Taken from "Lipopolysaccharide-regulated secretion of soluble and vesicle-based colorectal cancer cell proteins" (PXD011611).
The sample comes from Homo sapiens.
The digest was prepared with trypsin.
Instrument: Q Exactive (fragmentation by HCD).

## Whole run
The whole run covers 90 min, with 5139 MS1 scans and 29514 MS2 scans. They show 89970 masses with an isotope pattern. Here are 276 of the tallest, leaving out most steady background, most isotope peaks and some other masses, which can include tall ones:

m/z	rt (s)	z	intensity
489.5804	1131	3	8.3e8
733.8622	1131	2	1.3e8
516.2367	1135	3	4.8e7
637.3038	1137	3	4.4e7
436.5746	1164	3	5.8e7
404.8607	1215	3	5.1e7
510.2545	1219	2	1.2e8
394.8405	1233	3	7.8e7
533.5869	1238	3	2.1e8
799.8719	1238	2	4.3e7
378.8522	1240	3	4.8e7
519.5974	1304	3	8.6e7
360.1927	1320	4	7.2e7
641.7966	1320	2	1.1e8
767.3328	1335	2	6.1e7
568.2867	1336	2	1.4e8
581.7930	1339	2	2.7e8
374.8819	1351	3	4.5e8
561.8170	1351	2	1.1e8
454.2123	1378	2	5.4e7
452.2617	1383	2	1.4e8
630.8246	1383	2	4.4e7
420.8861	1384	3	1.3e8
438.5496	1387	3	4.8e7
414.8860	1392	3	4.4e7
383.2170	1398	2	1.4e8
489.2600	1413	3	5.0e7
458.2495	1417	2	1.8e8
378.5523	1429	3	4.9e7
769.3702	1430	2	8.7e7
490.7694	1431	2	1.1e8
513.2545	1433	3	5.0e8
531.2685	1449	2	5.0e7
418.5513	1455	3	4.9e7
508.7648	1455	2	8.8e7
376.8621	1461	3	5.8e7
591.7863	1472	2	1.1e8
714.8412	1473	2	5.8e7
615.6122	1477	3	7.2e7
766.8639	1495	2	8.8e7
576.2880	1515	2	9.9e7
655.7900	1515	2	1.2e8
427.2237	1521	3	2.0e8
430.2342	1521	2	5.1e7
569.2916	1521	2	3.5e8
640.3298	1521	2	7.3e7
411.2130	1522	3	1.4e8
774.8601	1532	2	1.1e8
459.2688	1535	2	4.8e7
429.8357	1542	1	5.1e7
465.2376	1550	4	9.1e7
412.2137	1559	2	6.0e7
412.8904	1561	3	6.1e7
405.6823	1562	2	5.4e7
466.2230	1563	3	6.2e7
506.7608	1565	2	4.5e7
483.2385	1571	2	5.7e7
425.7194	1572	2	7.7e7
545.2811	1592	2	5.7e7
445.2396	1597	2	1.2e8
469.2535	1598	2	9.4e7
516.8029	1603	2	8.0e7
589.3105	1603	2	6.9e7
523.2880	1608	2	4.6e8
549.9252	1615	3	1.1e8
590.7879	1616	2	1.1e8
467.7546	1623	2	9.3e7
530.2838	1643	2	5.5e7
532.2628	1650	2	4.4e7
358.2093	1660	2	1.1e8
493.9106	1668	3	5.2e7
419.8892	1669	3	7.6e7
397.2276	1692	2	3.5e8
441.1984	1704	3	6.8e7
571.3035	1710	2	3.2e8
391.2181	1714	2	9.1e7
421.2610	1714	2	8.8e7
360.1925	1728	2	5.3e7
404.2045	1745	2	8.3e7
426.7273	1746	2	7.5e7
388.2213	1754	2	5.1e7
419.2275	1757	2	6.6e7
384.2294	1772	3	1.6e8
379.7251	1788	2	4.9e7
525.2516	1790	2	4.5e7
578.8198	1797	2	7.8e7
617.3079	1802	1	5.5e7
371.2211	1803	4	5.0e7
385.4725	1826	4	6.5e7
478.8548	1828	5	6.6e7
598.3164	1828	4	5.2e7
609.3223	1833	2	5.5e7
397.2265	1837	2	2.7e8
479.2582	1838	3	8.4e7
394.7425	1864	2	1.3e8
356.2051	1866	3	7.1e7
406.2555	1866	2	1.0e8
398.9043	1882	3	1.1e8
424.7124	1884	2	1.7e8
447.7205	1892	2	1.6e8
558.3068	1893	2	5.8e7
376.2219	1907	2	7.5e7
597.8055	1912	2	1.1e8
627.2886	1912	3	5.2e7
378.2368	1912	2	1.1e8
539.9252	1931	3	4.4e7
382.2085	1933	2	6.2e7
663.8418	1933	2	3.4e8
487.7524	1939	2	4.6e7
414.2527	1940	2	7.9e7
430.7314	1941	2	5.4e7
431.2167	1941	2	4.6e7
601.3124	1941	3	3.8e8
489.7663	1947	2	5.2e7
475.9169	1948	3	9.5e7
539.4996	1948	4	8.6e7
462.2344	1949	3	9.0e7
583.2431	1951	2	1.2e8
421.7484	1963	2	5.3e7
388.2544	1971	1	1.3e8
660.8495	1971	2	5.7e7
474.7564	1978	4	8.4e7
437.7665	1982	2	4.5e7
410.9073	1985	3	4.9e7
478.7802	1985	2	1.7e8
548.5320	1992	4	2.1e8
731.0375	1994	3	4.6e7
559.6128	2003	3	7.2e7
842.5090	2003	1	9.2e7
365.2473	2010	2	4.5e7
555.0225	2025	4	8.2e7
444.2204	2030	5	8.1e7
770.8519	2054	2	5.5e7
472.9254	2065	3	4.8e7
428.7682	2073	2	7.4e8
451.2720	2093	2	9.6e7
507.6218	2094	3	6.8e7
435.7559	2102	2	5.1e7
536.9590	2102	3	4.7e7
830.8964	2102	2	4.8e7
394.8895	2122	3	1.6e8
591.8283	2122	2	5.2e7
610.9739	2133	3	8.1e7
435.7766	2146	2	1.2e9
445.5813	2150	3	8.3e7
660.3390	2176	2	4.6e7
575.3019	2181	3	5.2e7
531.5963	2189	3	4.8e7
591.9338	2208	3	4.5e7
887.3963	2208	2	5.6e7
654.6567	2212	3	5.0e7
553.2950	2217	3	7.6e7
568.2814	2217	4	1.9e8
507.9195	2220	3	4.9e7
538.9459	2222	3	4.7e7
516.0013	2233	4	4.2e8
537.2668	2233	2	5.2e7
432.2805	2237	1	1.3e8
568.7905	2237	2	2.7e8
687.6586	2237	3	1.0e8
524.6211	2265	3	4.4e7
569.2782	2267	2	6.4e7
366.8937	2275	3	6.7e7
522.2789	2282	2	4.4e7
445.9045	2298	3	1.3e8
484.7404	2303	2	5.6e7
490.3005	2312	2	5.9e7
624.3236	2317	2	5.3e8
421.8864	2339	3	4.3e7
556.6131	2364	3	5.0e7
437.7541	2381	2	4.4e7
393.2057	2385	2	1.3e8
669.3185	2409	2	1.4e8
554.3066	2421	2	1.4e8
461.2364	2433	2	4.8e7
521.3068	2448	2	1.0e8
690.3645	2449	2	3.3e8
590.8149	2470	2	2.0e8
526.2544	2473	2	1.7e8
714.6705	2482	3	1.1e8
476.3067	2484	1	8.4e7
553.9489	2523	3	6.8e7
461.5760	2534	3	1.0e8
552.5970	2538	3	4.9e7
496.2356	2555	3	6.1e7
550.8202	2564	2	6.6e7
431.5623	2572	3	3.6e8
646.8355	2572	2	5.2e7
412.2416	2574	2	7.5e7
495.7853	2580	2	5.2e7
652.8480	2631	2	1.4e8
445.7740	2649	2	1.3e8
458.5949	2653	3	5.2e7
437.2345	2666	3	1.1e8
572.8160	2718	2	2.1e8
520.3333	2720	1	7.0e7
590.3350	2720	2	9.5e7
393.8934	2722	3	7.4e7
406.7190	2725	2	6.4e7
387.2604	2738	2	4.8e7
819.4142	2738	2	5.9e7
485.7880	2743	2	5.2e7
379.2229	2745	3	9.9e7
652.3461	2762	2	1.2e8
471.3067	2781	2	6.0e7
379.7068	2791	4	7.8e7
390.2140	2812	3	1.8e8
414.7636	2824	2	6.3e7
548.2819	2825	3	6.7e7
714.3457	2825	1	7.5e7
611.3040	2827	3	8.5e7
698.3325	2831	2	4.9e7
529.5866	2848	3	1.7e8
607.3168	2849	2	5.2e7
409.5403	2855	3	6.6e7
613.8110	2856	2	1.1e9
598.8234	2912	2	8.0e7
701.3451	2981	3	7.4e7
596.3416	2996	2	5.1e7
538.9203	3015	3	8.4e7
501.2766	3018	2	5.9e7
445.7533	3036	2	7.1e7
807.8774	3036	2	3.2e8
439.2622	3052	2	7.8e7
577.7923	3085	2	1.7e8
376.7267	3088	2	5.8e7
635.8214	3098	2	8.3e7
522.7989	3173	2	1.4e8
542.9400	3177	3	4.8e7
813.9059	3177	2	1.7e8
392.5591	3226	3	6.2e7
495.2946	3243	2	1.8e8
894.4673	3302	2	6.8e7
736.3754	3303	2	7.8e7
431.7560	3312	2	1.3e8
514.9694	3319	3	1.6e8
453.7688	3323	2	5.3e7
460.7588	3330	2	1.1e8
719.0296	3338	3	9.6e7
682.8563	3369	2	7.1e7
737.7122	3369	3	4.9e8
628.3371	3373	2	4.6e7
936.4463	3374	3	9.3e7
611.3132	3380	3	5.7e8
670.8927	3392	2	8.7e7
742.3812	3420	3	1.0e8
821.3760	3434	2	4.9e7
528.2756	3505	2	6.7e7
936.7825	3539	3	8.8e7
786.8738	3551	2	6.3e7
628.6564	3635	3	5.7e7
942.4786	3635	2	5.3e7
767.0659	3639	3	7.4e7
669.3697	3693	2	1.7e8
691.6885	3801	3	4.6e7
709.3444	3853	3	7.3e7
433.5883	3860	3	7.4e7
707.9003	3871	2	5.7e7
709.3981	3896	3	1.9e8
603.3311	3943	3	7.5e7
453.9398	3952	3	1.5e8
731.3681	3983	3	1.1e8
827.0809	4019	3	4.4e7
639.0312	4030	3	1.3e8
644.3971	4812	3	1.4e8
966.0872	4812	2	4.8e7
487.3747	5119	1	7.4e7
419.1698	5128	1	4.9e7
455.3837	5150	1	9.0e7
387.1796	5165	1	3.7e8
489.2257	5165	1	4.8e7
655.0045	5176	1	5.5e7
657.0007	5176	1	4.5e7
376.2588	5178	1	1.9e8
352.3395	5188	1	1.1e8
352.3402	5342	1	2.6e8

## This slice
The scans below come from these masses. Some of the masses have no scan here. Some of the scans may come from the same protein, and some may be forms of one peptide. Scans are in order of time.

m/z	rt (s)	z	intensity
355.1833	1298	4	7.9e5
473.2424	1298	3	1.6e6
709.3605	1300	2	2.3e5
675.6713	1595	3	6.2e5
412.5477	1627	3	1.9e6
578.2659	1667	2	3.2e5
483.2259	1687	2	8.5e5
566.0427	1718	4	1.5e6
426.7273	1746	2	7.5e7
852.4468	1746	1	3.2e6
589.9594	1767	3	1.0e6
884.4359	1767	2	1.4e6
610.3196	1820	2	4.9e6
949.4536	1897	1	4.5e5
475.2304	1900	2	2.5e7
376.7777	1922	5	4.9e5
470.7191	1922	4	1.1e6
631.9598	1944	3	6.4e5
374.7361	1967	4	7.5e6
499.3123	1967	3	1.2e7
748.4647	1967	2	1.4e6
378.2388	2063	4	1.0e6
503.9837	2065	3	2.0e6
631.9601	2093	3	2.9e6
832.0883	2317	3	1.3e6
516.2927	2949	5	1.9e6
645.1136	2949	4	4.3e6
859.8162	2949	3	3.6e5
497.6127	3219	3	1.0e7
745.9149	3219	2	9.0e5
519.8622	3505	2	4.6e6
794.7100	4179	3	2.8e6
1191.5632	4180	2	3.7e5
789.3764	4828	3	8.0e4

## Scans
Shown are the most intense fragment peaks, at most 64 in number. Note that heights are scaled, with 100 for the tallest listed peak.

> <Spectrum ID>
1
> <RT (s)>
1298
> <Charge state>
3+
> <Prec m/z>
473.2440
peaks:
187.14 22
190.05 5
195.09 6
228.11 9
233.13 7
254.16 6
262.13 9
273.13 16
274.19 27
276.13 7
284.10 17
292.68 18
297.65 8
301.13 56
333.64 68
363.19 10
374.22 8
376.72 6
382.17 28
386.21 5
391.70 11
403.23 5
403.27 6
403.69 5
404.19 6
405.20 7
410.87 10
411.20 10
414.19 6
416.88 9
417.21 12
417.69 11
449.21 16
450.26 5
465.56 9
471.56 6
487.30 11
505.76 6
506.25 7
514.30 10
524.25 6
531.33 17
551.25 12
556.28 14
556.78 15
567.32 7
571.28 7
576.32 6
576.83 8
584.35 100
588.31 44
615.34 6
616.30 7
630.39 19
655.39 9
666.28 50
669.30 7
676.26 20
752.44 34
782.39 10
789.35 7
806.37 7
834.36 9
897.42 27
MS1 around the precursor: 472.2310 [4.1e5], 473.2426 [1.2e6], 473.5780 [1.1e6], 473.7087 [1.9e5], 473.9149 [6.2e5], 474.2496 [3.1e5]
Annotated peaks: 374.22 y(3), 487.30 y(4), 584.35 y(5), 292.68 y(5) 2+, 655.39 y(6), 752.44 y(7), 376.72 y(7) 2+, 254.16 b(2), 414.19 b(3), 551.25 b(4), 276.13 b(4) 2+, 666.28 b(5), 333.64 b(5) 2+, 382.17 b(6) 2+, 834.36 b(7), 417.69 b(7) 2+, 567.32 y(5)-NH3, 806.37 a(7)
Proposed sequence: RPC[Carbamidomethyl]HDPAPLQAR (confidence 0.99)
Protein: Fibroblast growth factor-binding protein 3 (FGFBP3, Q8TAT2)

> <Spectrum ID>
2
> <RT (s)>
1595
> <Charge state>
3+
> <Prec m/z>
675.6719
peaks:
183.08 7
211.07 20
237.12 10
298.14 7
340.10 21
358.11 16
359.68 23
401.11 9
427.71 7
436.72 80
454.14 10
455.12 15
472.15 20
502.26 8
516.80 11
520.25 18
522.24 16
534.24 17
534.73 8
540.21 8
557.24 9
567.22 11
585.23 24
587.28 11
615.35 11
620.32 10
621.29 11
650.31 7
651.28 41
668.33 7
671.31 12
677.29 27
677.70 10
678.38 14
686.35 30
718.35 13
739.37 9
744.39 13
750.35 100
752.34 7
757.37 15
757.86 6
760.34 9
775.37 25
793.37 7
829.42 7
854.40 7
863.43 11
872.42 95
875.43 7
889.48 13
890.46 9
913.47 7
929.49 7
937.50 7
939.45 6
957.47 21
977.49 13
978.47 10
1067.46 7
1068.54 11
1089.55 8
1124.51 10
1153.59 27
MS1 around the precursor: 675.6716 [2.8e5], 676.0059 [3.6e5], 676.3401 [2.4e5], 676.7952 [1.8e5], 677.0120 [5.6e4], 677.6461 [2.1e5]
Annotated peaks: 520.25 y(6), 621.29 y(7), 718.35 y(8), 359.68 y(8) 2+, 775.37 y(9), 872.42 y(10), 436.72 y(10) 2+, 1068.54 y(12), 957.47 b(10), 1153.59 b(12), 427.71 y(10)-H2O 2+, 875.43 y(20)-H2O 2+, 298.14 b(3)-NH3, 739.37 b(8)-H2O, 939.45 b(10)-H2O, 744.39 b(16)-H2O 2+
Proposed sequence: EKGAASNVAEPVPGPTGGSSGR (confidence 0.90)
Protein: Fibroblast growth factor-binding protein 3 (FGFBP3, Q8TAT2)

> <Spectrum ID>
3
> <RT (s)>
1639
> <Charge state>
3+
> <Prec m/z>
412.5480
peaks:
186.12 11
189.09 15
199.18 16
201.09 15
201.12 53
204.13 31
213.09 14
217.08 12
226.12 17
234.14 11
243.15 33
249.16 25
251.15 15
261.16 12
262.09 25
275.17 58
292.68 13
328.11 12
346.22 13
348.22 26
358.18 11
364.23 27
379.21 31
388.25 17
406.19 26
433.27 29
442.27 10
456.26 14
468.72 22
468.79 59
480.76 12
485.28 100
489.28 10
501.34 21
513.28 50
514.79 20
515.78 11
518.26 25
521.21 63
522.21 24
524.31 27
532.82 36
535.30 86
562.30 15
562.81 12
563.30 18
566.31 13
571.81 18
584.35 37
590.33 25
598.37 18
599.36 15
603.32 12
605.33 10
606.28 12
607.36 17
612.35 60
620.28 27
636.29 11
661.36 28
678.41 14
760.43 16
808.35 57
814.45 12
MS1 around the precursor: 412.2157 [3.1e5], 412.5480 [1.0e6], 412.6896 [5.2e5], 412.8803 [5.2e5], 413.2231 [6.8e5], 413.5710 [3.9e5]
Annotated peaks: 261.16 y(2), 808.35 y(6), 468.72 y(7) 2+, 518.26 y(8) 2+, 201.12 b(2), 243.15 y(2)-H2O, 612.35 b(5)-H2O
Proposed sequence: SLVKW[Oxidation]ESENK (confidence 0.40)
Protein: Cellular retinoic acid-binding protein 2 (CRABP2, P29373), if the peptide is right

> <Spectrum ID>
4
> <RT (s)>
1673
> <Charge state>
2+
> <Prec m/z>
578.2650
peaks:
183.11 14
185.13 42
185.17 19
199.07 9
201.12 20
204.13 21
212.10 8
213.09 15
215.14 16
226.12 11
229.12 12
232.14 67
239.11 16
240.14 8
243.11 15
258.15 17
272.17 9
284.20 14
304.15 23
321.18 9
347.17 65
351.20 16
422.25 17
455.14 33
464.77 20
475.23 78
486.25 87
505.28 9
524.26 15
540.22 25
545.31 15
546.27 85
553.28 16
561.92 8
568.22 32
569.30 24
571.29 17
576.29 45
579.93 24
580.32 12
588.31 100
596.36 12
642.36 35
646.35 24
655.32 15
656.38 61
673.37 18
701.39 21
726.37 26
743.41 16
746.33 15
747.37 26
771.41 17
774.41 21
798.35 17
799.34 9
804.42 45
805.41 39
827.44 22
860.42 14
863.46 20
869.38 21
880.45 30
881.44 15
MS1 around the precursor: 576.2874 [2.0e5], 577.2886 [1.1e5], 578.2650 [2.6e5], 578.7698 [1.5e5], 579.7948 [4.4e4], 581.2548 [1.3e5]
Annotated peaks: 232.14 y(2), 347.17 y(3), 475.23 y(4), 588.31 y(5), 701.39 y(6), 351.20 y(6) 2+, 304.15 b(2), 455.14 b(3), 568.22 b(4), 571.29 y(5)-NH3
Proposed sequence: M[Oxidation]RC[Trioxidation]ILQDGR (confidence 0.85)
Protein: Small nuclear ribonucleoprotein-associated proteins B and B' (SNRPB, P14678) (or a close relative)

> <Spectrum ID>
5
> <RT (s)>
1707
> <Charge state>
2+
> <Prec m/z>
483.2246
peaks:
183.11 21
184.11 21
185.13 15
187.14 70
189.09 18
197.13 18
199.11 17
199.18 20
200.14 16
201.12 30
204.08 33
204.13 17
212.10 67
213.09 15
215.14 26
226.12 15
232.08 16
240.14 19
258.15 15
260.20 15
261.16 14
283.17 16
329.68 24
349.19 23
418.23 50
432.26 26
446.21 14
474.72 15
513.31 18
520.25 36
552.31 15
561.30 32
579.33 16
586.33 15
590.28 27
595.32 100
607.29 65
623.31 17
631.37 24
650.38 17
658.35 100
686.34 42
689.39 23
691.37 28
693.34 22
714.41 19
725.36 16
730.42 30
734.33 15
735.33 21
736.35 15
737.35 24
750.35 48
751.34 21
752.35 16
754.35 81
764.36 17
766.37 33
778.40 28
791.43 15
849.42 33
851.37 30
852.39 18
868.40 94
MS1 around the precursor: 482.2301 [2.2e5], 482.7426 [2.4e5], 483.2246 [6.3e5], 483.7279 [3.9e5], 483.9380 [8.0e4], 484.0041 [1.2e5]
Annotated peaks: 349.19 y(2), 520.25 y(4), 607.29 y(5), 754.35 y(6), 868.40 y(7), 212.10 b(2), 446.21 b(4), 736.35 y(6)-H2O, 851.37 y(7)-NH3, 184.11 a(2), 474.72 parent-NH3 2+
Proposed sequence: PNFSGNW[Oxidation]K (confidence 0.75)
Protein: Cellular retinoic acid-binding protein 2 (CRABP2, P29373), if the peptide is right

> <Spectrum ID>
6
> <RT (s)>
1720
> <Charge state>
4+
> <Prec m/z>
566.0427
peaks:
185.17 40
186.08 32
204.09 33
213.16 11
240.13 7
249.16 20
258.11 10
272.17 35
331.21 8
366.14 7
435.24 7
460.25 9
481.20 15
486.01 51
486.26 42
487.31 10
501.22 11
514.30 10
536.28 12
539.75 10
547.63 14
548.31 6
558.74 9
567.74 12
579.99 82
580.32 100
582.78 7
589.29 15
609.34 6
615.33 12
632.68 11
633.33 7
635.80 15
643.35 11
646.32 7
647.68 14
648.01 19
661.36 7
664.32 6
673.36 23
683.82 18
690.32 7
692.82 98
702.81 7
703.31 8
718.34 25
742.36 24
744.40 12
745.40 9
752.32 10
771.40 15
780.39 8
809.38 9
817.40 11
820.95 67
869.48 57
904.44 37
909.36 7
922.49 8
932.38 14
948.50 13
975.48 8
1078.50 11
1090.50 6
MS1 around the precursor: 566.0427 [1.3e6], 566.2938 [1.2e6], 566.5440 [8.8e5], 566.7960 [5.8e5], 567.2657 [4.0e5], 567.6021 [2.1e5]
Annotated peaks: 272.17 y(2), 673.36 y(6), 744.40 y(7), 820.95 y(16) 2+, 547.63 y(16) 3+, 869.48 y(17) 2+, 579.99 y(17) 3+, 435.24 y(17) 4+, 580.32 b(6), 186.08 ox HexNAc-H2O, 204.09 ox HexNAc, 366.14 ox HexHexNAc, 632.68 Y0 3+, 258.11 int(AGE)
Proposed sequence: ASPPARPTVAGFAGESKPR and O-linked sugar of composition HexNAc1Hex1 (+365.132 Da), position not fixed by the fragments (confidence 0.90)
Protein: Fibroblast growth factor-binding protein 3 (FGFBP3, Q8TAT2)

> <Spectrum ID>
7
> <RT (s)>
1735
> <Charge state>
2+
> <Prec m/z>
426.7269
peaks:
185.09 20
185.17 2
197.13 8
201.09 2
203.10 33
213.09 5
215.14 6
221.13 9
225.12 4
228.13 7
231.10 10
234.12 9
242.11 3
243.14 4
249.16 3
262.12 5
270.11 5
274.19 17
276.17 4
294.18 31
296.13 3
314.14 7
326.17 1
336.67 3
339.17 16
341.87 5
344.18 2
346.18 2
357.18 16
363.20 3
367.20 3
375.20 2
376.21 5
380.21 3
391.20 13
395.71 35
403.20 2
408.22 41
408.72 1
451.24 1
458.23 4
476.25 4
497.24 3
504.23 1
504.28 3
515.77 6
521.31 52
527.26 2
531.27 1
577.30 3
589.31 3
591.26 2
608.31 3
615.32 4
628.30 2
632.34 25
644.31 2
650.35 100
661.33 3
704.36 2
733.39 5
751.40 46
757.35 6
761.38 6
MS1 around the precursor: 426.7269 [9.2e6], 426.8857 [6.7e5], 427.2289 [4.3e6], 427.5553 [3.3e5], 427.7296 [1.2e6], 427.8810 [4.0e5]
Annotated peaks: 294.18 y(2), 408.22 y(3), 521.31 y(4), 650.35 y(5), 751.40 y(6), 376.21 y(6) 2+, 203.10 b(2), 276.17 y(2)-H2O, 391.20 y(3)-NH3, 504.28 y(4)-NH3, 632.34 y(5)-H2O, 733.39 y(6)-H2O, 367.20 y(6)-H2O 2+, 185.09 b(2)-H2O, 314.14 b(3)-H2O, 213.09 int(TE-H2O), 215.14 int(EI-CO), 225.12 int(EI-H2O), 228.13 int(IN), 231.10 int(TE), 234.12 int(NF-CO), 243.14 int(EI), 262.12 int(NF), 326.17 int(TEI-H2O), 339.17 int(EIN-H2O), 344.18 int(TEI), 357.18 int(EIN), 375.20 int(INF)
Proposed sequence: TTEINFK (confidence 0.99)
Protein: Cellular retinoic acid-binding protein 2 (CRABP2, P29373) (or a close relative)

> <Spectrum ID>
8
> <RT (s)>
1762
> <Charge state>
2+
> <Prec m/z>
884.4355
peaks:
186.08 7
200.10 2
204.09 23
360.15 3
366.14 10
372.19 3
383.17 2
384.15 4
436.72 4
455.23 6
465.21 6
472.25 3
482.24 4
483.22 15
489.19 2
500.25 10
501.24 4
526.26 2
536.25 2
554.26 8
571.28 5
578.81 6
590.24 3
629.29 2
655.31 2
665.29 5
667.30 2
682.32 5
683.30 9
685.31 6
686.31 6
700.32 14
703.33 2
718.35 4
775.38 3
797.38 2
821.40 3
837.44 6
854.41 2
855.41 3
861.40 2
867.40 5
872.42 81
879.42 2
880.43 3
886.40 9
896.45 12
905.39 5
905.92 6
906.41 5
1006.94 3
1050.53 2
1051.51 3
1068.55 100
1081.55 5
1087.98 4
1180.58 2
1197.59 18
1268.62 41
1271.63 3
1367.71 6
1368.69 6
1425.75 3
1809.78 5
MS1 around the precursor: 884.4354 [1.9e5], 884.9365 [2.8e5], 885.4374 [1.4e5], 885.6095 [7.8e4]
Compared with scan 2, the neutral mass is about 257.14 Da lighter. The peaks in common include that scan's y(8), y(9), y(10), y(10) 2+ and y(12). Moved by the same mass: scan 2's b(10) to 700.32 (b(8) here), b(12) to 896.45 (b(10) here).
Annotated peaks: 718.35 y(8), 775.38 y(9), 872.42 y(10), 436.72 y(10) 2+, 1068.55 y(12), 1197.59 y(13), 1268.62 y(14), 1367.71 y(15), 200.10 b(3), 500.25 b(6), 571.28 b(7), 700.32 b(8), 797.38 b(9), 896.45 b(10), 1050.53 b(12), 854.41 y(10)-H2O, 855.41 y(10)-NH3, 1051.51 y(12)-NH3, 526.26 y(12)-NH3 2+, 1180.58 y(13)-NH3, 383.17 b(5)-H2O, 384.15 b(5)-NH3, 482.24 b(6)-H2O, 483.22 b(6)-NH3, 554.26 b(7)-NH3, 682.32 b(8)-H2O, 683.30 b(8)-NH3, 879.42 b(10)-NH3, 472.25 a(6), 372.19 int(ASNV)
Proposed sequence: GAASNVAEPVPGPTGGSSGR (confidence 0.90)
Protein: Fibroblast growth factor-binding protein 3 (FGFBP3, Q8TAT2)

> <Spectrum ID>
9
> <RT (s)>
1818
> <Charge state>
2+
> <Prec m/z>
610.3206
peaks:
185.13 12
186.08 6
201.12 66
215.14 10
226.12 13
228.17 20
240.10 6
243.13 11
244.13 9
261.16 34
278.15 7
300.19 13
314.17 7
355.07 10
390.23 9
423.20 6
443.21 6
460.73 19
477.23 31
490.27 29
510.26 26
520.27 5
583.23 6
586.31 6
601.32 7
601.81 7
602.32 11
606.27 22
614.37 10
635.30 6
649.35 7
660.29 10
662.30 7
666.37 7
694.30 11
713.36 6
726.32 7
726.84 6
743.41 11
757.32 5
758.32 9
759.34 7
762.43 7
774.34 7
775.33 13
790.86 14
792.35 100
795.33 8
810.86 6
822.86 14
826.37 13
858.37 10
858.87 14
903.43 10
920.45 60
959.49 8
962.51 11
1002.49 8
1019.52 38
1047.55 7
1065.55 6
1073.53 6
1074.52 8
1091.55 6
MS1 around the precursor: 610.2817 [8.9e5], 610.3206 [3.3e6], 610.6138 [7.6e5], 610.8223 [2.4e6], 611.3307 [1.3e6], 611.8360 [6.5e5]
Annotated peaks: 261.16 y(2), 477.23 y(4), 606.27 y(5), 792.35 y(6), 920.45 y(7), 460.73 y(7) 2+, 1019.52 y(8), 510.26 y(8) 2+, 201.12 b(2), 300.19 b(3), 614.37 b(5), 743.41 b(6), 959.49 b(8), 1073.53 b(9), 244.13 y(2)-NH3, 774.34 y(6)-H2O, 775.33 y(6)-NH3, 903.43 y(7)-NH3, 1002.49 y(8)-NH3, 601.32 parent-H2O 2+, 601.81 parent-NH3 2+, 228.17 int(VK)
Proposed sequence: SLVKWESENK (confidence 0.99)
Protein: Cellular retinoic acid-binding protein 2 (CRABP2, P29373)

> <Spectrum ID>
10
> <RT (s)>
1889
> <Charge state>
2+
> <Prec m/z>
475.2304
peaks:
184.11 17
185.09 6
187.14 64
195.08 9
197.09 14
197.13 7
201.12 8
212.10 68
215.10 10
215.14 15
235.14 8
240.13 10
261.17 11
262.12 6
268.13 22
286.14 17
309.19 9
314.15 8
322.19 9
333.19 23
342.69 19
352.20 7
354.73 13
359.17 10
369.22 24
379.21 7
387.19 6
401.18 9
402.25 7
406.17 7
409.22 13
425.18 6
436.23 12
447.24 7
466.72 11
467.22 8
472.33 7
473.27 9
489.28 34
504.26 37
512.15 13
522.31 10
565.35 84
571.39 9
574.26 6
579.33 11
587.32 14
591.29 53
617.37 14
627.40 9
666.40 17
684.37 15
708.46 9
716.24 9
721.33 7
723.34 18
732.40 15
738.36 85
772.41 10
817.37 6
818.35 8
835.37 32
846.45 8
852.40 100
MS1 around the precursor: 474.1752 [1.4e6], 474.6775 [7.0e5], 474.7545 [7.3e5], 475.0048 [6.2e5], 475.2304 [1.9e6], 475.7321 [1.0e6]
Annotated peaks: 333.19 y(2), 447.24 y(3), 504.26 y(4), 591.29 y(5), 738.36 y(6), 852.40 y(7), 212.10 b(2), 359.17 b(3), 721.33 y(6)-NH3, 835.37 y(7)-NH3, 195.08 b(2)-NH3, 184.11 a(2), 466.72 parent-NH3 2+, 262.12 int(NF), 406.17 int(NFSG)
Proposed sequence: PNFSGNWK (confidence 0.99)
Protein: Cellular retinoic acid-binding protein 2 (CRABP2, P29373)

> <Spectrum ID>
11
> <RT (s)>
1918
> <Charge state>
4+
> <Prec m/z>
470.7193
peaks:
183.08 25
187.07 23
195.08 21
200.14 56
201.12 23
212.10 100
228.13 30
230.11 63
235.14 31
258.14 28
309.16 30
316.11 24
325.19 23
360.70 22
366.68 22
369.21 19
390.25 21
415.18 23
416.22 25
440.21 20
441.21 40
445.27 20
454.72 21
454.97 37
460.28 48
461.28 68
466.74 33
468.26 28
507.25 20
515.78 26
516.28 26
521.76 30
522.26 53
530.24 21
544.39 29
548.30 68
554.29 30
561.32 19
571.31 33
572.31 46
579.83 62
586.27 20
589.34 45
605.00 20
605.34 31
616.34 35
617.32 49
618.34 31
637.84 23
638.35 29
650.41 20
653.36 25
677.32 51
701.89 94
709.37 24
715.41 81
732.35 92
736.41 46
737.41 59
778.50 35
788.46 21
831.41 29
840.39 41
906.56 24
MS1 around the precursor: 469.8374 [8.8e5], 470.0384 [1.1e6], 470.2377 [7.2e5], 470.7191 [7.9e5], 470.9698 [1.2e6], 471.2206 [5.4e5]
Annotated peaks: 617.32 y(5), 309.16 y(5) 2+, 732.35 y(6), 366.68 y(6) 2+, 831.41 y(7), 416.22 y(7) 2+, 466.74 y(8) 2+, 440.21 y(11) 3+, 415.18 b(4), 521.76 y(9)-H2O 2+, 522.26 y(9)-NH3 2+, 586.27 y(10)-H2O 2+, 258.14 a(3)
Proposed sequence: VGEEFEEQTVDGRPC[Carbamidomethyl]K (confidence 0.90)
Protein: Cellular retinoic acid-binding protein 2 (CRABP2, P29373)
Another precursor seems to contribute: TQPNLDNC[Carbamidomethyl]PFHDQPHLKRK (5+), giving 230.11 b(2), 441.21 b(4), 544.39 y(4), 778.50 y(6), 906.56 y(7)

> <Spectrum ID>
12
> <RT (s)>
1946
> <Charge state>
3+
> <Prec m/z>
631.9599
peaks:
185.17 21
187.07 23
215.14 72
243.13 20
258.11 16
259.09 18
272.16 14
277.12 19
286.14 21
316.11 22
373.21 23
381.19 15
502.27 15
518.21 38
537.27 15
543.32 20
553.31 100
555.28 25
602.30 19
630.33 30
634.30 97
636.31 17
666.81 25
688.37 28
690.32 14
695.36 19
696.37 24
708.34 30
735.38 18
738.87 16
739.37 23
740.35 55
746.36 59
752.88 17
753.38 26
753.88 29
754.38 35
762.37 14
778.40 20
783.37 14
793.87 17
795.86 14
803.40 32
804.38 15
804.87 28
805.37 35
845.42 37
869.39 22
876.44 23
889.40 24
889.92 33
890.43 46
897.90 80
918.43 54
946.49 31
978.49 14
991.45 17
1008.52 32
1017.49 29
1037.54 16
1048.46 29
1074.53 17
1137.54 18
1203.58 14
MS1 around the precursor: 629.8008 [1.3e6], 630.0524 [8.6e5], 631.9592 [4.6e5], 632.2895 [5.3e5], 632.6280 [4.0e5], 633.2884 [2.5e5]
Annotated peaks: 746.36 y(6), 845.42 y(7), 946.49 y(8), 1074.53 y(9), 1203.58 y(10), 602.30 y(10) 2+, 666.81 y(11) 2+, 740.35 y(12) 2+, 804.87 y(13) 2+, 869.39 y(14) 2+, 897.90 y(15) 2+, 286.14 b(3), 795.86 y(13)-H2O 2+, 316.11 int(GEE), 805.37 y(13) 2+ 13C
Proposed sequence: VGEEFEEQTVDGRPC[Propionamide]K (confidence 0.70)
Protein: Cellular retinoic acid-binding protein 2 (CRABP2, P29373), if the peptide is right

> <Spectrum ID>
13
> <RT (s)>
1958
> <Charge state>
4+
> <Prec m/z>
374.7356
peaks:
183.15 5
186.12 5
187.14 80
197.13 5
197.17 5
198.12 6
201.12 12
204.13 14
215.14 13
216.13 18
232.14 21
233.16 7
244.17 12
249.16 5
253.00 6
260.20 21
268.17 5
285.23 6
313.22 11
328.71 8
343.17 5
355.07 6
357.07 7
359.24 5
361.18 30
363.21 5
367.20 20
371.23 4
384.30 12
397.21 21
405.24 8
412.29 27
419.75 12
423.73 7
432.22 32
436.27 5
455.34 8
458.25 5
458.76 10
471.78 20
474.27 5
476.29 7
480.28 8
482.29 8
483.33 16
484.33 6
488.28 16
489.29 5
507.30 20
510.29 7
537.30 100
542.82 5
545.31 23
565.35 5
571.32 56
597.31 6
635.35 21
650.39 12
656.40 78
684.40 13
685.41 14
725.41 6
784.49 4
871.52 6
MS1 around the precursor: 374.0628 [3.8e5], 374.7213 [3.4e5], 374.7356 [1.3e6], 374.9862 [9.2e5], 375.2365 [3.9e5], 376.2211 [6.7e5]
Annotated peaks: 260.20 y(2), 656.40 y(6), 328.71 y(6) 2+, 784.49 y(7), 871.52 y(8), 436.27 y(8) 2+, 471.78 y(9) 2+, 507.30 y(10) 2+, 542.82 y(11) 2+, 313.22 b(3), 412.29 b(4), 483.33 b(5), 371.23 y(3)-H2O, 233.16 b(5)-H2O 2+, 285.23 a(3), 384.30 a(4), 455.34 a(5), 268.17 int(PAV), 397.21 int(PAVE), 510.29 int(PAVEI)
Proposed sequence: KIAVAAASKPAVEIK (confidence 0.99)
Protein: Cellular retinoic acid-binding protein 2 (CRABP2, P29373)

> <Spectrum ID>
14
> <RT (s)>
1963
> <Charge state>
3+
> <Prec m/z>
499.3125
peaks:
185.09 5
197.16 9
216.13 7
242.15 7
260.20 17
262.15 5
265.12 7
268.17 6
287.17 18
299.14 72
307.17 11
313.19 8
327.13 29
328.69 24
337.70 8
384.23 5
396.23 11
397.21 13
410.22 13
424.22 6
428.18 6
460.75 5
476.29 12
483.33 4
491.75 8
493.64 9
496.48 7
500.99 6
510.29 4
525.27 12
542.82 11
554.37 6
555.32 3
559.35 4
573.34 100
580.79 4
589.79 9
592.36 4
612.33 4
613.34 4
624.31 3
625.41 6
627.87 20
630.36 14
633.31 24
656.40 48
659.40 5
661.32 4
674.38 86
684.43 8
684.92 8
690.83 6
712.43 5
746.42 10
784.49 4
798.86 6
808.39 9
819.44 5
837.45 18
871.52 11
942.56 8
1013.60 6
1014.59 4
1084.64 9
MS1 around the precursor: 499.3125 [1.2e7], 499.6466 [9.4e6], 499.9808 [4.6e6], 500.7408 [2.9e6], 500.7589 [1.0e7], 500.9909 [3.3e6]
The same neutral mass as scan 13, in a different charge state and at about the same time. Recurring here: that scan's b(5), y(2), y(6), y(7), y(8) and y(11) 2+.
Annotated peaks: 260.20 y(2), 559.35 y(5), 656.40 y(6), 784.49 y(7), 871.52 y(8), 942.56 y(9), 1013.60 y(10), 1084.64 y(11), 542.82 y(11) 2+, 592.36 y(12) 2+, 627.87 y(13) 2+, 483.33 b(5), 554.37 b(6), 625.41 b(7), 712.43 b(8), 493.64 parent-NH3 3+, 242.15 int(AVA), 268.17 int(PAV), 287.17 int(ASK), 313.19 int(SKP), 384.23 int(ASKP), 397.21 int(PAVE), 510.29 int(PAVEI)
Proposed sequence: KIAVAAASKPAVEIK (confidence 0.99)
Protein: Cellular retinoic acid-binding protein 2 (CRABP2, P29373)

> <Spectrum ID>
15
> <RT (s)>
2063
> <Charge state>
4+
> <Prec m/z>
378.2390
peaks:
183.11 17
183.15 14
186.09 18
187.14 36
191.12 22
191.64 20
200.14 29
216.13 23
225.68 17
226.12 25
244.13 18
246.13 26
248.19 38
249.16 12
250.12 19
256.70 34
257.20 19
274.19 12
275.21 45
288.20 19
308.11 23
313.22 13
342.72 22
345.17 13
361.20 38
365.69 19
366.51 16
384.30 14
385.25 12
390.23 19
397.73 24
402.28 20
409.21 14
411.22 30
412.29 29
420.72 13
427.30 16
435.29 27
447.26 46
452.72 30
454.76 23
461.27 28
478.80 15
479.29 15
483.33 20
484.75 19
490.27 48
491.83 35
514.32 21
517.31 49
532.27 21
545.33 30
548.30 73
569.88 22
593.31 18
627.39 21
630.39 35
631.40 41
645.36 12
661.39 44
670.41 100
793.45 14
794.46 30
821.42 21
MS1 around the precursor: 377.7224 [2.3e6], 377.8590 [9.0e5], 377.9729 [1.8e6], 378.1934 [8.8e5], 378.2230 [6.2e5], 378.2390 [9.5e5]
Annotated peaks: nothing assigned
Proposed sequence: unidentified

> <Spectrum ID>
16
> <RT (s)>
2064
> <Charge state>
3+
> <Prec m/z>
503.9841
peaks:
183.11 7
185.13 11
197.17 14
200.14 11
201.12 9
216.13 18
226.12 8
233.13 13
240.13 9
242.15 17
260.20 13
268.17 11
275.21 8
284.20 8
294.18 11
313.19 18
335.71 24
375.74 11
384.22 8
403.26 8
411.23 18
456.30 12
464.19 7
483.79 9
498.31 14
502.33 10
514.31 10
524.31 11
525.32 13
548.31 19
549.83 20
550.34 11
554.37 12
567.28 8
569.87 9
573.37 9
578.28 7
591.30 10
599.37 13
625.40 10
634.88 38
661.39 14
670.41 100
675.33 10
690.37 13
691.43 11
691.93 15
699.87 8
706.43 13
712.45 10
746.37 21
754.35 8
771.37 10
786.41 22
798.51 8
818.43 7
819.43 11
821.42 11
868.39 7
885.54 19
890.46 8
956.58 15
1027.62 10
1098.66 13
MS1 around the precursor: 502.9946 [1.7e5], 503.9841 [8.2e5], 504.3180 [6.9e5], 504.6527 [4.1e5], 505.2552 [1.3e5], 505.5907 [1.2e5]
Against scan 14, the neutral mass is about 14.01 Da heavier. The peaks in common include scan 14's b(6), b(7) and y(2). Moved by the same mass: scan 14's y(5) to 573.37, y(6) to 670.41, y(7) to 798.51, y(8) to 885.54, y(9) to 956.58.
Annotated peaks: 260.20 y(2), 403.26 y(3), 573.37 y(5), 670.41 y(6), 335.71 y(6) 2+, 798.51 y(7), 885.54 y(8), 956.58 y(9), 1027.62 y(10), 514.31 y(10) 2+, 1098.66 y(11), 549.83 y(11) 2+, 599.37 y(12) 2+, 634.88 y(13) 2+, 691.43 y(14) 2+, 554.37 b(6), 625.40 b(7), 498.31 parent-NH3 3+, 185.13 int(IA), 216.13 int(SK), 242.15 int(AVA), 268.17 int(PAV), 284.20 int(IAV), 313.19 int(SKP), 384.22 int(ASKP), 411.23 int(PAVE[Methyl]), 524.31 int(PAVE[Methyl]I), 691.93 y(14) 2+ 13C
Proposed sequence: KIAVAAASKPAVE[Methyl]IK (confidence 0.90)
Protein: Cellular retinoic acid-binding protein 2 (CRABP2, P29373)

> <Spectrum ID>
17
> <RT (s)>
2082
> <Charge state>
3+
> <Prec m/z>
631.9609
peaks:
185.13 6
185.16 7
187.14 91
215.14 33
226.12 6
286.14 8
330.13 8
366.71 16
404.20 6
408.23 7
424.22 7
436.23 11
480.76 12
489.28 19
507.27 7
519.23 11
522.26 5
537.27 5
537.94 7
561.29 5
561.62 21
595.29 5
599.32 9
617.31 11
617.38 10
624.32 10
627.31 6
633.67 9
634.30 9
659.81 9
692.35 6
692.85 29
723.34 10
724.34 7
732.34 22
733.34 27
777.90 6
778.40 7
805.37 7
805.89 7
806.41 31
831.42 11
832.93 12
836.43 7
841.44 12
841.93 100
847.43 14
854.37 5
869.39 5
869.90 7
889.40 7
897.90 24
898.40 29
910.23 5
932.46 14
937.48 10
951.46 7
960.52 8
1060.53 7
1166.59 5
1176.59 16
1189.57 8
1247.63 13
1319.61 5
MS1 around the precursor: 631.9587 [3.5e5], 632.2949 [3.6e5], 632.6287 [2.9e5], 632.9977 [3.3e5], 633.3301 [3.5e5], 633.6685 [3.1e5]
Annotated peaks: 404.20 y(3), 732.34 y(6), 831.42 y(7), 932.46 y(8), 1060.53 y(9), 1189.57 y(10), 595.29 y(10) 2+, 659.81 y(11) 2+, 733.34 y(12) 2+, 869.39 y(14) 2+, 897.90 y(15) 2+, 286.14 b(3), 522.26 y(9)-NH3 2+, 724.34 y(12)-H2O 2+, 330.13 int(GEE[Methyl]), 869.90 y(14) 2+ 13C, 898.40 y(15) 2+ 13C
Proposed sequence: VGEE[Methyl]FEEQTVDGRPC[Carbamidomethyl]K (confidence 0.75); else VGE[Methyl]EFEEQTVDGRPC[Carbamidomethyl]K (confidence 0.10)
The peaks do not settle the modification site.
Protein: Cellular retinoic acid-binding protein 2 (CRABP2, P29373)

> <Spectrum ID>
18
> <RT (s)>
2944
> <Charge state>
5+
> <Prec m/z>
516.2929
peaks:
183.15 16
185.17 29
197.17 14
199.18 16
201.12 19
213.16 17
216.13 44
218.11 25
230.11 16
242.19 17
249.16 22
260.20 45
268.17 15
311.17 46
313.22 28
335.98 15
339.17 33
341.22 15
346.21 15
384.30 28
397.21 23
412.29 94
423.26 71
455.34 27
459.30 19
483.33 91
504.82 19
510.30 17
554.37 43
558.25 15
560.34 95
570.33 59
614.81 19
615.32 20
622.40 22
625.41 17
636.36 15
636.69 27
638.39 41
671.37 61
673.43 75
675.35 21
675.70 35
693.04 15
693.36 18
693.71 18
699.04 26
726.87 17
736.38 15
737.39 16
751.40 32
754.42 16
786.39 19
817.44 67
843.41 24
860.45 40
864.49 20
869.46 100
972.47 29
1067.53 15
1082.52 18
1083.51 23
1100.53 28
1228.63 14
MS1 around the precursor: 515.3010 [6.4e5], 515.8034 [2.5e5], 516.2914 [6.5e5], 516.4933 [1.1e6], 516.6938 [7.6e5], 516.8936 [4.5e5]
Compared with scan 14, this peptide measures about 1081.51 Da heavier. Shared peaks include that scan's b(5), b(6), b(7) and y(2).
Annotated peaks: 260.20 y(2), 423.26 y(3), 570.33 y(4), 671.37 y(5), 972.47 y(8), 1100.53 y(9), 1228.63 y(10), 614.81 y(10) 2+, 869.46 y(15) 2+, 699.04 y(19) 3+, 242.19 b(2), 313.22 b(3), 412.29 b(4), 483.33 b(5), 554.37 b(6), 625.41 b(7), 504.82 b(11) 2+, 636.36 b(19) 3+, 1082.52 y(9)-H2O, 1083.51 y(9)-NH3, 726.87 y(12)-H2O 2+, 860.45 y(15)-H2O 2+, 384.30 a(4), 216.13 int(SK), 230.11 int(AAS), 268.17 int(PAV), 397.21 int(PAVE), 510.30 int(PAVEI), 638.39 int(PAVEIK), 615.32 y(10) 2+ 13C, 636.69 b(19) 3+ 13C
Proposed sequence: KIAVAAASKPAVEIKQEGDTFYIK (confidence 0.99)
Protein: Cellular retinoic acid-binding protein 2 (CRABP2, P29373)
Another precursor seems to contribute: EGGLLTLAGAK (2+), giving 346.21 y(4), 459.30 y(5), 560.34 y(6), 673.43 y(7)

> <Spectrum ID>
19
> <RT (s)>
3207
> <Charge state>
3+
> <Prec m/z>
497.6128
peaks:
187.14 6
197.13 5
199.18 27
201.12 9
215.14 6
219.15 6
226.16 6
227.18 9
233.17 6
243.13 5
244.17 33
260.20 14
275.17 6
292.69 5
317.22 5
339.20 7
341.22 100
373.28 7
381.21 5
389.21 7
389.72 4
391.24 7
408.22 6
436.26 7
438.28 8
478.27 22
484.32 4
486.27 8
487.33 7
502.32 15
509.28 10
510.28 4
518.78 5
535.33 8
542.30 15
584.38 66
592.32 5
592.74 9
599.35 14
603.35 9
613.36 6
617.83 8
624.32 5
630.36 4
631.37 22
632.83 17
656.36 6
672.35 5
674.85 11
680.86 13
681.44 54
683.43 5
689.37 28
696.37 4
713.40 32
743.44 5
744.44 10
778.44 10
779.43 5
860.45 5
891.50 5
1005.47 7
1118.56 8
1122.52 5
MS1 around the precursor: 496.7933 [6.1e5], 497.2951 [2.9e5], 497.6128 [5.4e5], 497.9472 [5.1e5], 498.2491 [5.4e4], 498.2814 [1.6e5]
Annotated peaks: 260.20 y(2), 373.28 y(3), 187.14 y(3) 2+, 502.32 y(4), 631.37 y(5), 778.44 y(6), 389.72 y(6) 2+, 632.83 y(10) 2+, 689.37 y(11) 2+, 227.18 b(2), 599.35 b(5), 713.40 b(6), 1118.56 b(9), 484.32 y(4)-H2O, 613.36 y(5)-H2O, 624.32 y(10)-NH3 2+, 680.86 y(11)-NH3 2+, 696.37 b(6)-NH3, 199.18 a(2), 486.27 int(IRSE)
Proposed sequence: IIRSENFEELLK (confidence 0.99)
Protein: Cellular retinoic acid-binding protein 2 (CRABP2, P29373)

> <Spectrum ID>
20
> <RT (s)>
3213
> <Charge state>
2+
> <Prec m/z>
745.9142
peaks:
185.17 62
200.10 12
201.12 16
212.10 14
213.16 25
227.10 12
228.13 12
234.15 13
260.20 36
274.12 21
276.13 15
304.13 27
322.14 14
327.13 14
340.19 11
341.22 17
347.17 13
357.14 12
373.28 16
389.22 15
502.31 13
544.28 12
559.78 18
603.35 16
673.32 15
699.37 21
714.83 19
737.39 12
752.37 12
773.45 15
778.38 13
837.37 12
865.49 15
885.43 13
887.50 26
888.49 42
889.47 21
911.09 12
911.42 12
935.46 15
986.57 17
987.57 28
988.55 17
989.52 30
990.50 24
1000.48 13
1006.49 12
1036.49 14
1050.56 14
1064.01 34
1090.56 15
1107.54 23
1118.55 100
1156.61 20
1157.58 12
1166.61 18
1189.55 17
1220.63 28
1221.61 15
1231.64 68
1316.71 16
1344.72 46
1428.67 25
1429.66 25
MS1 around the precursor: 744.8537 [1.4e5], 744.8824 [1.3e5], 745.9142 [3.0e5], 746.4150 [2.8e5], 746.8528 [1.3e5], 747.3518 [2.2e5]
The same neutral mass as scan 19, at another charge and at about the same time. The peaks in common include scan 19's b(9), y(2) and y(3).
Annotated peaks: 260.20 y(2), 373.28 y(3), 1118.55 b(9), 559.78 b(9) 2+, 1231.64 b(10), 1344.72 b(11), 1090.56 a(9)
Proposed sequence: IIRSENFEELLK (confidence 0.90)
Protein: Cellular retinoic acid-binding protein 2 (CRABP2, P29373)

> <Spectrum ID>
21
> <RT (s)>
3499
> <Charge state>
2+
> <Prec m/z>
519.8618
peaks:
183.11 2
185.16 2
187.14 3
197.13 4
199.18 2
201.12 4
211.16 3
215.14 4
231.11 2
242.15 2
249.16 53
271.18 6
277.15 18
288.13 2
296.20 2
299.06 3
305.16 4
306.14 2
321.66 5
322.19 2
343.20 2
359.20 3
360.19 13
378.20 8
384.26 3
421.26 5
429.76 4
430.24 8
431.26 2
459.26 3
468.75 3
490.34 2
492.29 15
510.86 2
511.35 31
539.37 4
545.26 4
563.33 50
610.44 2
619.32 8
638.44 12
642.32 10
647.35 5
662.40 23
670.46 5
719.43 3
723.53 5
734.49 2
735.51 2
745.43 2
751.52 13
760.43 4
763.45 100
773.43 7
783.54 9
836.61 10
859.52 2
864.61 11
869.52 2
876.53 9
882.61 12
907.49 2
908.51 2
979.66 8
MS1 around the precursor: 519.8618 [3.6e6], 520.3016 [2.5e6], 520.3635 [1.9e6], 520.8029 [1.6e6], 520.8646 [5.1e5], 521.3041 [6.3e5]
Annotated peaks: 670.46 y(6), 783.54 y(7), 882.61 y(8), 539.37 b(5), 638.44 b(6), 751.52 b(7), 864.61 b(8), 271.18 y(2)-NH3, 384.26 y(3)-NH3, 734.49 b(7)-NH3, 610.44 a(6), 723.53 a(7), 836.61 a(8), 510.86 parent-H2O 2+, 511.35 parent-NH3 2+
Proposed sequence: RVLGLVLLR (confidence 0.99)
Protein: Small nuclear ribonucleoprotein-associated proteins B and B' (SNRPB, P14678) (or a close relative)
Another precursor seems to contribute: YLTVAAVFR (2+), giving 277.15 b(2), 322.19 y(2), 378.20 b(3), 421.26 y(3), 492.29 y(4), 563.33 y(5), 662.40 y(6), 763.45 y(7), 876.53 y(8)

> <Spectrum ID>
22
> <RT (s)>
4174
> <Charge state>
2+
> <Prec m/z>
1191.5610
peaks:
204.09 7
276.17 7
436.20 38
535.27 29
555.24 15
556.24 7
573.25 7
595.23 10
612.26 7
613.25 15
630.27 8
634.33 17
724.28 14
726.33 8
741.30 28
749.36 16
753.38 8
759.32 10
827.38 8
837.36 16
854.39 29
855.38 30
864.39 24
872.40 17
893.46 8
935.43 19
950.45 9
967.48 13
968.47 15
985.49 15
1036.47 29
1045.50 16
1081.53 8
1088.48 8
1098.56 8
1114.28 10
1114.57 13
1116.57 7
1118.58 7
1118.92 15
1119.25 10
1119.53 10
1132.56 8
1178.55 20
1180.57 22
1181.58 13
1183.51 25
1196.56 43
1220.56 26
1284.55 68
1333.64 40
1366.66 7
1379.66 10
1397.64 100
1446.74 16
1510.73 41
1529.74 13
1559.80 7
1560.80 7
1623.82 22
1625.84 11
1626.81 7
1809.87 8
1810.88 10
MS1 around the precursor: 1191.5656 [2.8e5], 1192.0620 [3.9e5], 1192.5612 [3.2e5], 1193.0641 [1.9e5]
Annotated peaks: 276.17 y(2), 436.20 y(3), 535.27 y(4), 634.33 y(5), 749.36 y(6), 864.39 y(7), 935.43 y(8), 1036.47 y(9), 1183.51 y(10), 1284.55 y(11), 1397.64 y(12), 1510.73 y(13), 1623.82 y(14), 1809.87 y(16), 573.25 b(5), 630.27 b(6), 759.32 b(7), 872.40 b(8), 985.49 b(9), 1098.56 b(10), 1220.56 y(11)-CH4SO, 1333.64 y(12)-CH4SO, 1559.80 y(14)-CH4SO, 555.24 b(5)-H2O, 612.26 b(6)-H2O, 613.25 b(6)-NH3, 741.30 b(7)-H2O, 854.39 b(8)-H2O, 855.38 b(8)-NH3, 967.48 b(9)-H2O, 968.47 b(9)-NH3, 1560.80 y(14)-CH4SO 13C, 1810.88 y(16) 13C
Proposed sequence: ELTNDGELILTM[Oxidation]TADDVVC[Carbamidomethyl]TR (confidence 0.99)
Protein: Cellular retinoic acid-binding protein 2 (CRABP2, P29373)

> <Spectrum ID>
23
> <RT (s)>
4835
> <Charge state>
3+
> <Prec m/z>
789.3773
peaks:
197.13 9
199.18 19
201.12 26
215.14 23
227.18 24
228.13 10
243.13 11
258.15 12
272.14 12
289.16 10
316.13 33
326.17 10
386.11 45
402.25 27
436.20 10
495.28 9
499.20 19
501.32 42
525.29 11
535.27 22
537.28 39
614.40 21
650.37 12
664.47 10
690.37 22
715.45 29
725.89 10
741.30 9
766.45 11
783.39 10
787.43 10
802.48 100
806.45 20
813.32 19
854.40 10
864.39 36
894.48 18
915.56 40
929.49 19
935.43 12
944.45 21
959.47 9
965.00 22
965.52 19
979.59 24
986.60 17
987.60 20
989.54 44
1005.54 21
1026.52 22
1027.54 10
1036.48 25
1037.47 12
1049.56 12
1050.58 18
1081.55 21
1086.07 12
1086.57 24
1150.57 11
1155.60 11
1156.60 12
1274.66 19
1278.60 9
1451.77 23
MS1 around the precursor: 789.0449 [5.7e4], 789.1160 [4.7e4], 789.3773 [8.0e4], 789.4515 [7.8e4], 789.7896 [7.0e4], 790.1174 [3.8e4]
Relative to scan 22, this peptide measures about 16.00 Da lighter. Recurring here: that scan's y(3), y(4), y(7), y(8) and y(9).
Annotated peaks: 436.20 y(3), 535.27 y(4), 864.39 y(7), 935.43 y(8), 1036.48 y(9), 243.13 b(2), 326.17 b(3)-H2O, 741.30 b(7)-H2O, 854.40 b(8)-H2O, 1081.55 b(10)-NH3, 215.14 a(2), 783.39 parent-H2O 3+
Proposed sequence: ELTNDGELILTMTADDVVC[Carbamidomethyl]TR (confidence 0.90)
Protein: Cellular retinoic acid-binding protein 2 (CRABP2, P29373)
Another precursor seems to contribute: KPLVIIAEDVDGEALSTLVLNR (3+), giving 289.16 y(2), 402.25 y(3), 501.32 y(4), 664.47 b(6), 715.45 y(6), 802.48 y(7), 915.56 y(8), 979.59 b(9), 986.60 y(9)

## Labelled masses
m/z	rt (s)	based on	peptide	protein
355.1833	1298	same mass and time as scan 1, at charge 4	RPC[Carbamidomethyl]HDPAPLQAR	FGFBP3
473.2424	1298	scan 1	RPC[Carbamidomethyl]HDPAPLQAR	FGFBP3
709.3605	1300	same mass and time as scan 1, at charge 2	RPC[Carbamidomethyl]HDPAPLQAR	FGFBP3
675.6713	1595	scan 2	EKGAASNVAEPVPGPTGGSSGR	FGFBP3
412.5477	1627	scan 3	SLVKW[Oxidation]ESENK (only a guess)	CRABP2, if the peptide is right
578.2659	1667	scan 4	M[Oxidation]RC[Trioxidation]ILQDGR	SNRPB (or a close relative)
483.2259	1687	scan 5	PNFSGNW[Oxidation]K (uncertain)	CRABP2, if the peptide is right
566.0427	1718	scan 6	ASPPARPTVAGFAGESKPR with O-linked sugar of composition HexNAc1Hex1 (+365.132 Da); the site is not settled	FGFBP3
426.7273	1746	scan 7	TTEINFK	CRABP2 (or a close relative)
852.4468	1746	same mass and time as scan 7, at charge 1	TTEINFK	CRABP2 (or a close relative)
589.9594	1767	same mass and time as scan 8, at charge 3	GAASNVAEPVPGPTGGSSGR	FGFBP3
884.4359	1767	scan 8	GAASNVAEPVPGPTGGSSGR	FGFBP3
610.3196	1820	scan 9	SLVKWESENK	CRABP2
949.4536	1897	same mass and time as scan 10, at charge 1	PNFSGNWK	CRABP2
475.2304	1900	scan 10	PNFSGNWK	CRABP2
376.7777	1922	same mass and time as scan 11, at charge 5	VGEEFEEQTVDGRPC[Carbamidomethyl]K	CRABP2
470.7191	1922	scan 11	VGEEFEEQTVDGRPC[Carbamidomethyl]K	CRABP2
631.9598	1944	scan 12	VGEEFEEQTVDGRPC[Propionamide]K (uncertain)	CRABP2, if the peptide is right
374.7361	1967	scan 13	KIAVAAASKPAVEIK	CRABP2
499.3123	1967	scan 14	KIAVAAASKPAVEIK	CRABP2
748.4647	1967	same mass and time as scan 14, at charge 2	KIAVAAASKPAVEIK	CRABP2
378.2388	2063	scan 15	unknown	-
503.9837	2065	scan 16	KIAVAAASKPAVE[Methyl]IK	CRABP2
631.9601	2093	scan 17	VGEE[Methyl]FEEQTVDGRPC[Carbamidomethyl]K (site uncertain)	CRABP2
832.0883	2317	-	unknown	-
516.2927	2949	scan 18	KIAVAAASKPAVEIKQEGDTFYIK	CRABP2
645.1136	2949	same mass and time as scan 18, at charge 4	KIAVAAASKPAVEIKQEGDTFYIK	CRABP2
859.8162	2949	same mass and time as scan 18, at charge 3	KIAVAAASKPAVEIKQEGDTFYIK	CRABP2
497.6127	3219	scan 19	IIRSENFEELLK	CRABP2
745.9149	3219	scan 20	IIRSENFEELLK	CRABP2
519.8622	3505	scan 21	RVLGLVLLR	SNRPB (or a close relative)
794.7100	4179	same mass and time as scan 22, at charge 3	ELTNDGELILTM[Oxidation]TADDVVC[Carbamidomethyl]TR	CRABP2
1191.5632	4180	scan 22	ELTNDGELILTM[Oxidation]TADDVVC[Carbamidomethyl]TR	CRABP2
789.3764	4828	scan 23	ELTNDGELILTMTADDVVC[Carbamidomethyl]TR	CRABP2

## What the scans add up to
- Scans 1, 2, 6 and 8: 4 peptides of Fibroblast growth factor-binding protein 3 (FGFBP3, Q8TAT2). These scans cover residues 29-50, 122-133 and 151-169 of its 258 residues.
- Scans 4 and 21: 2 peptides of Small nuclear ribonucleoprotein-associated proteins B and B' (SNRPB, P14678). These scans cover residues 17-25 and 65-73 of its 240 residues. Each could also come from a close relative.
- Scans 7, 9, 10, 11, 13, 14, 16, 17, 18, 19, 20, 22 and 23: 8 peptides of Cellular retinoic acid-binding protein 2 (CRABP2, P29373). These scans cover residues 2-21, 31-54, 61-93 and 113-133 of its 138 residues. 1 of the peptides could also come from a close relative. Scans 3, 5 and 12 may belong here too.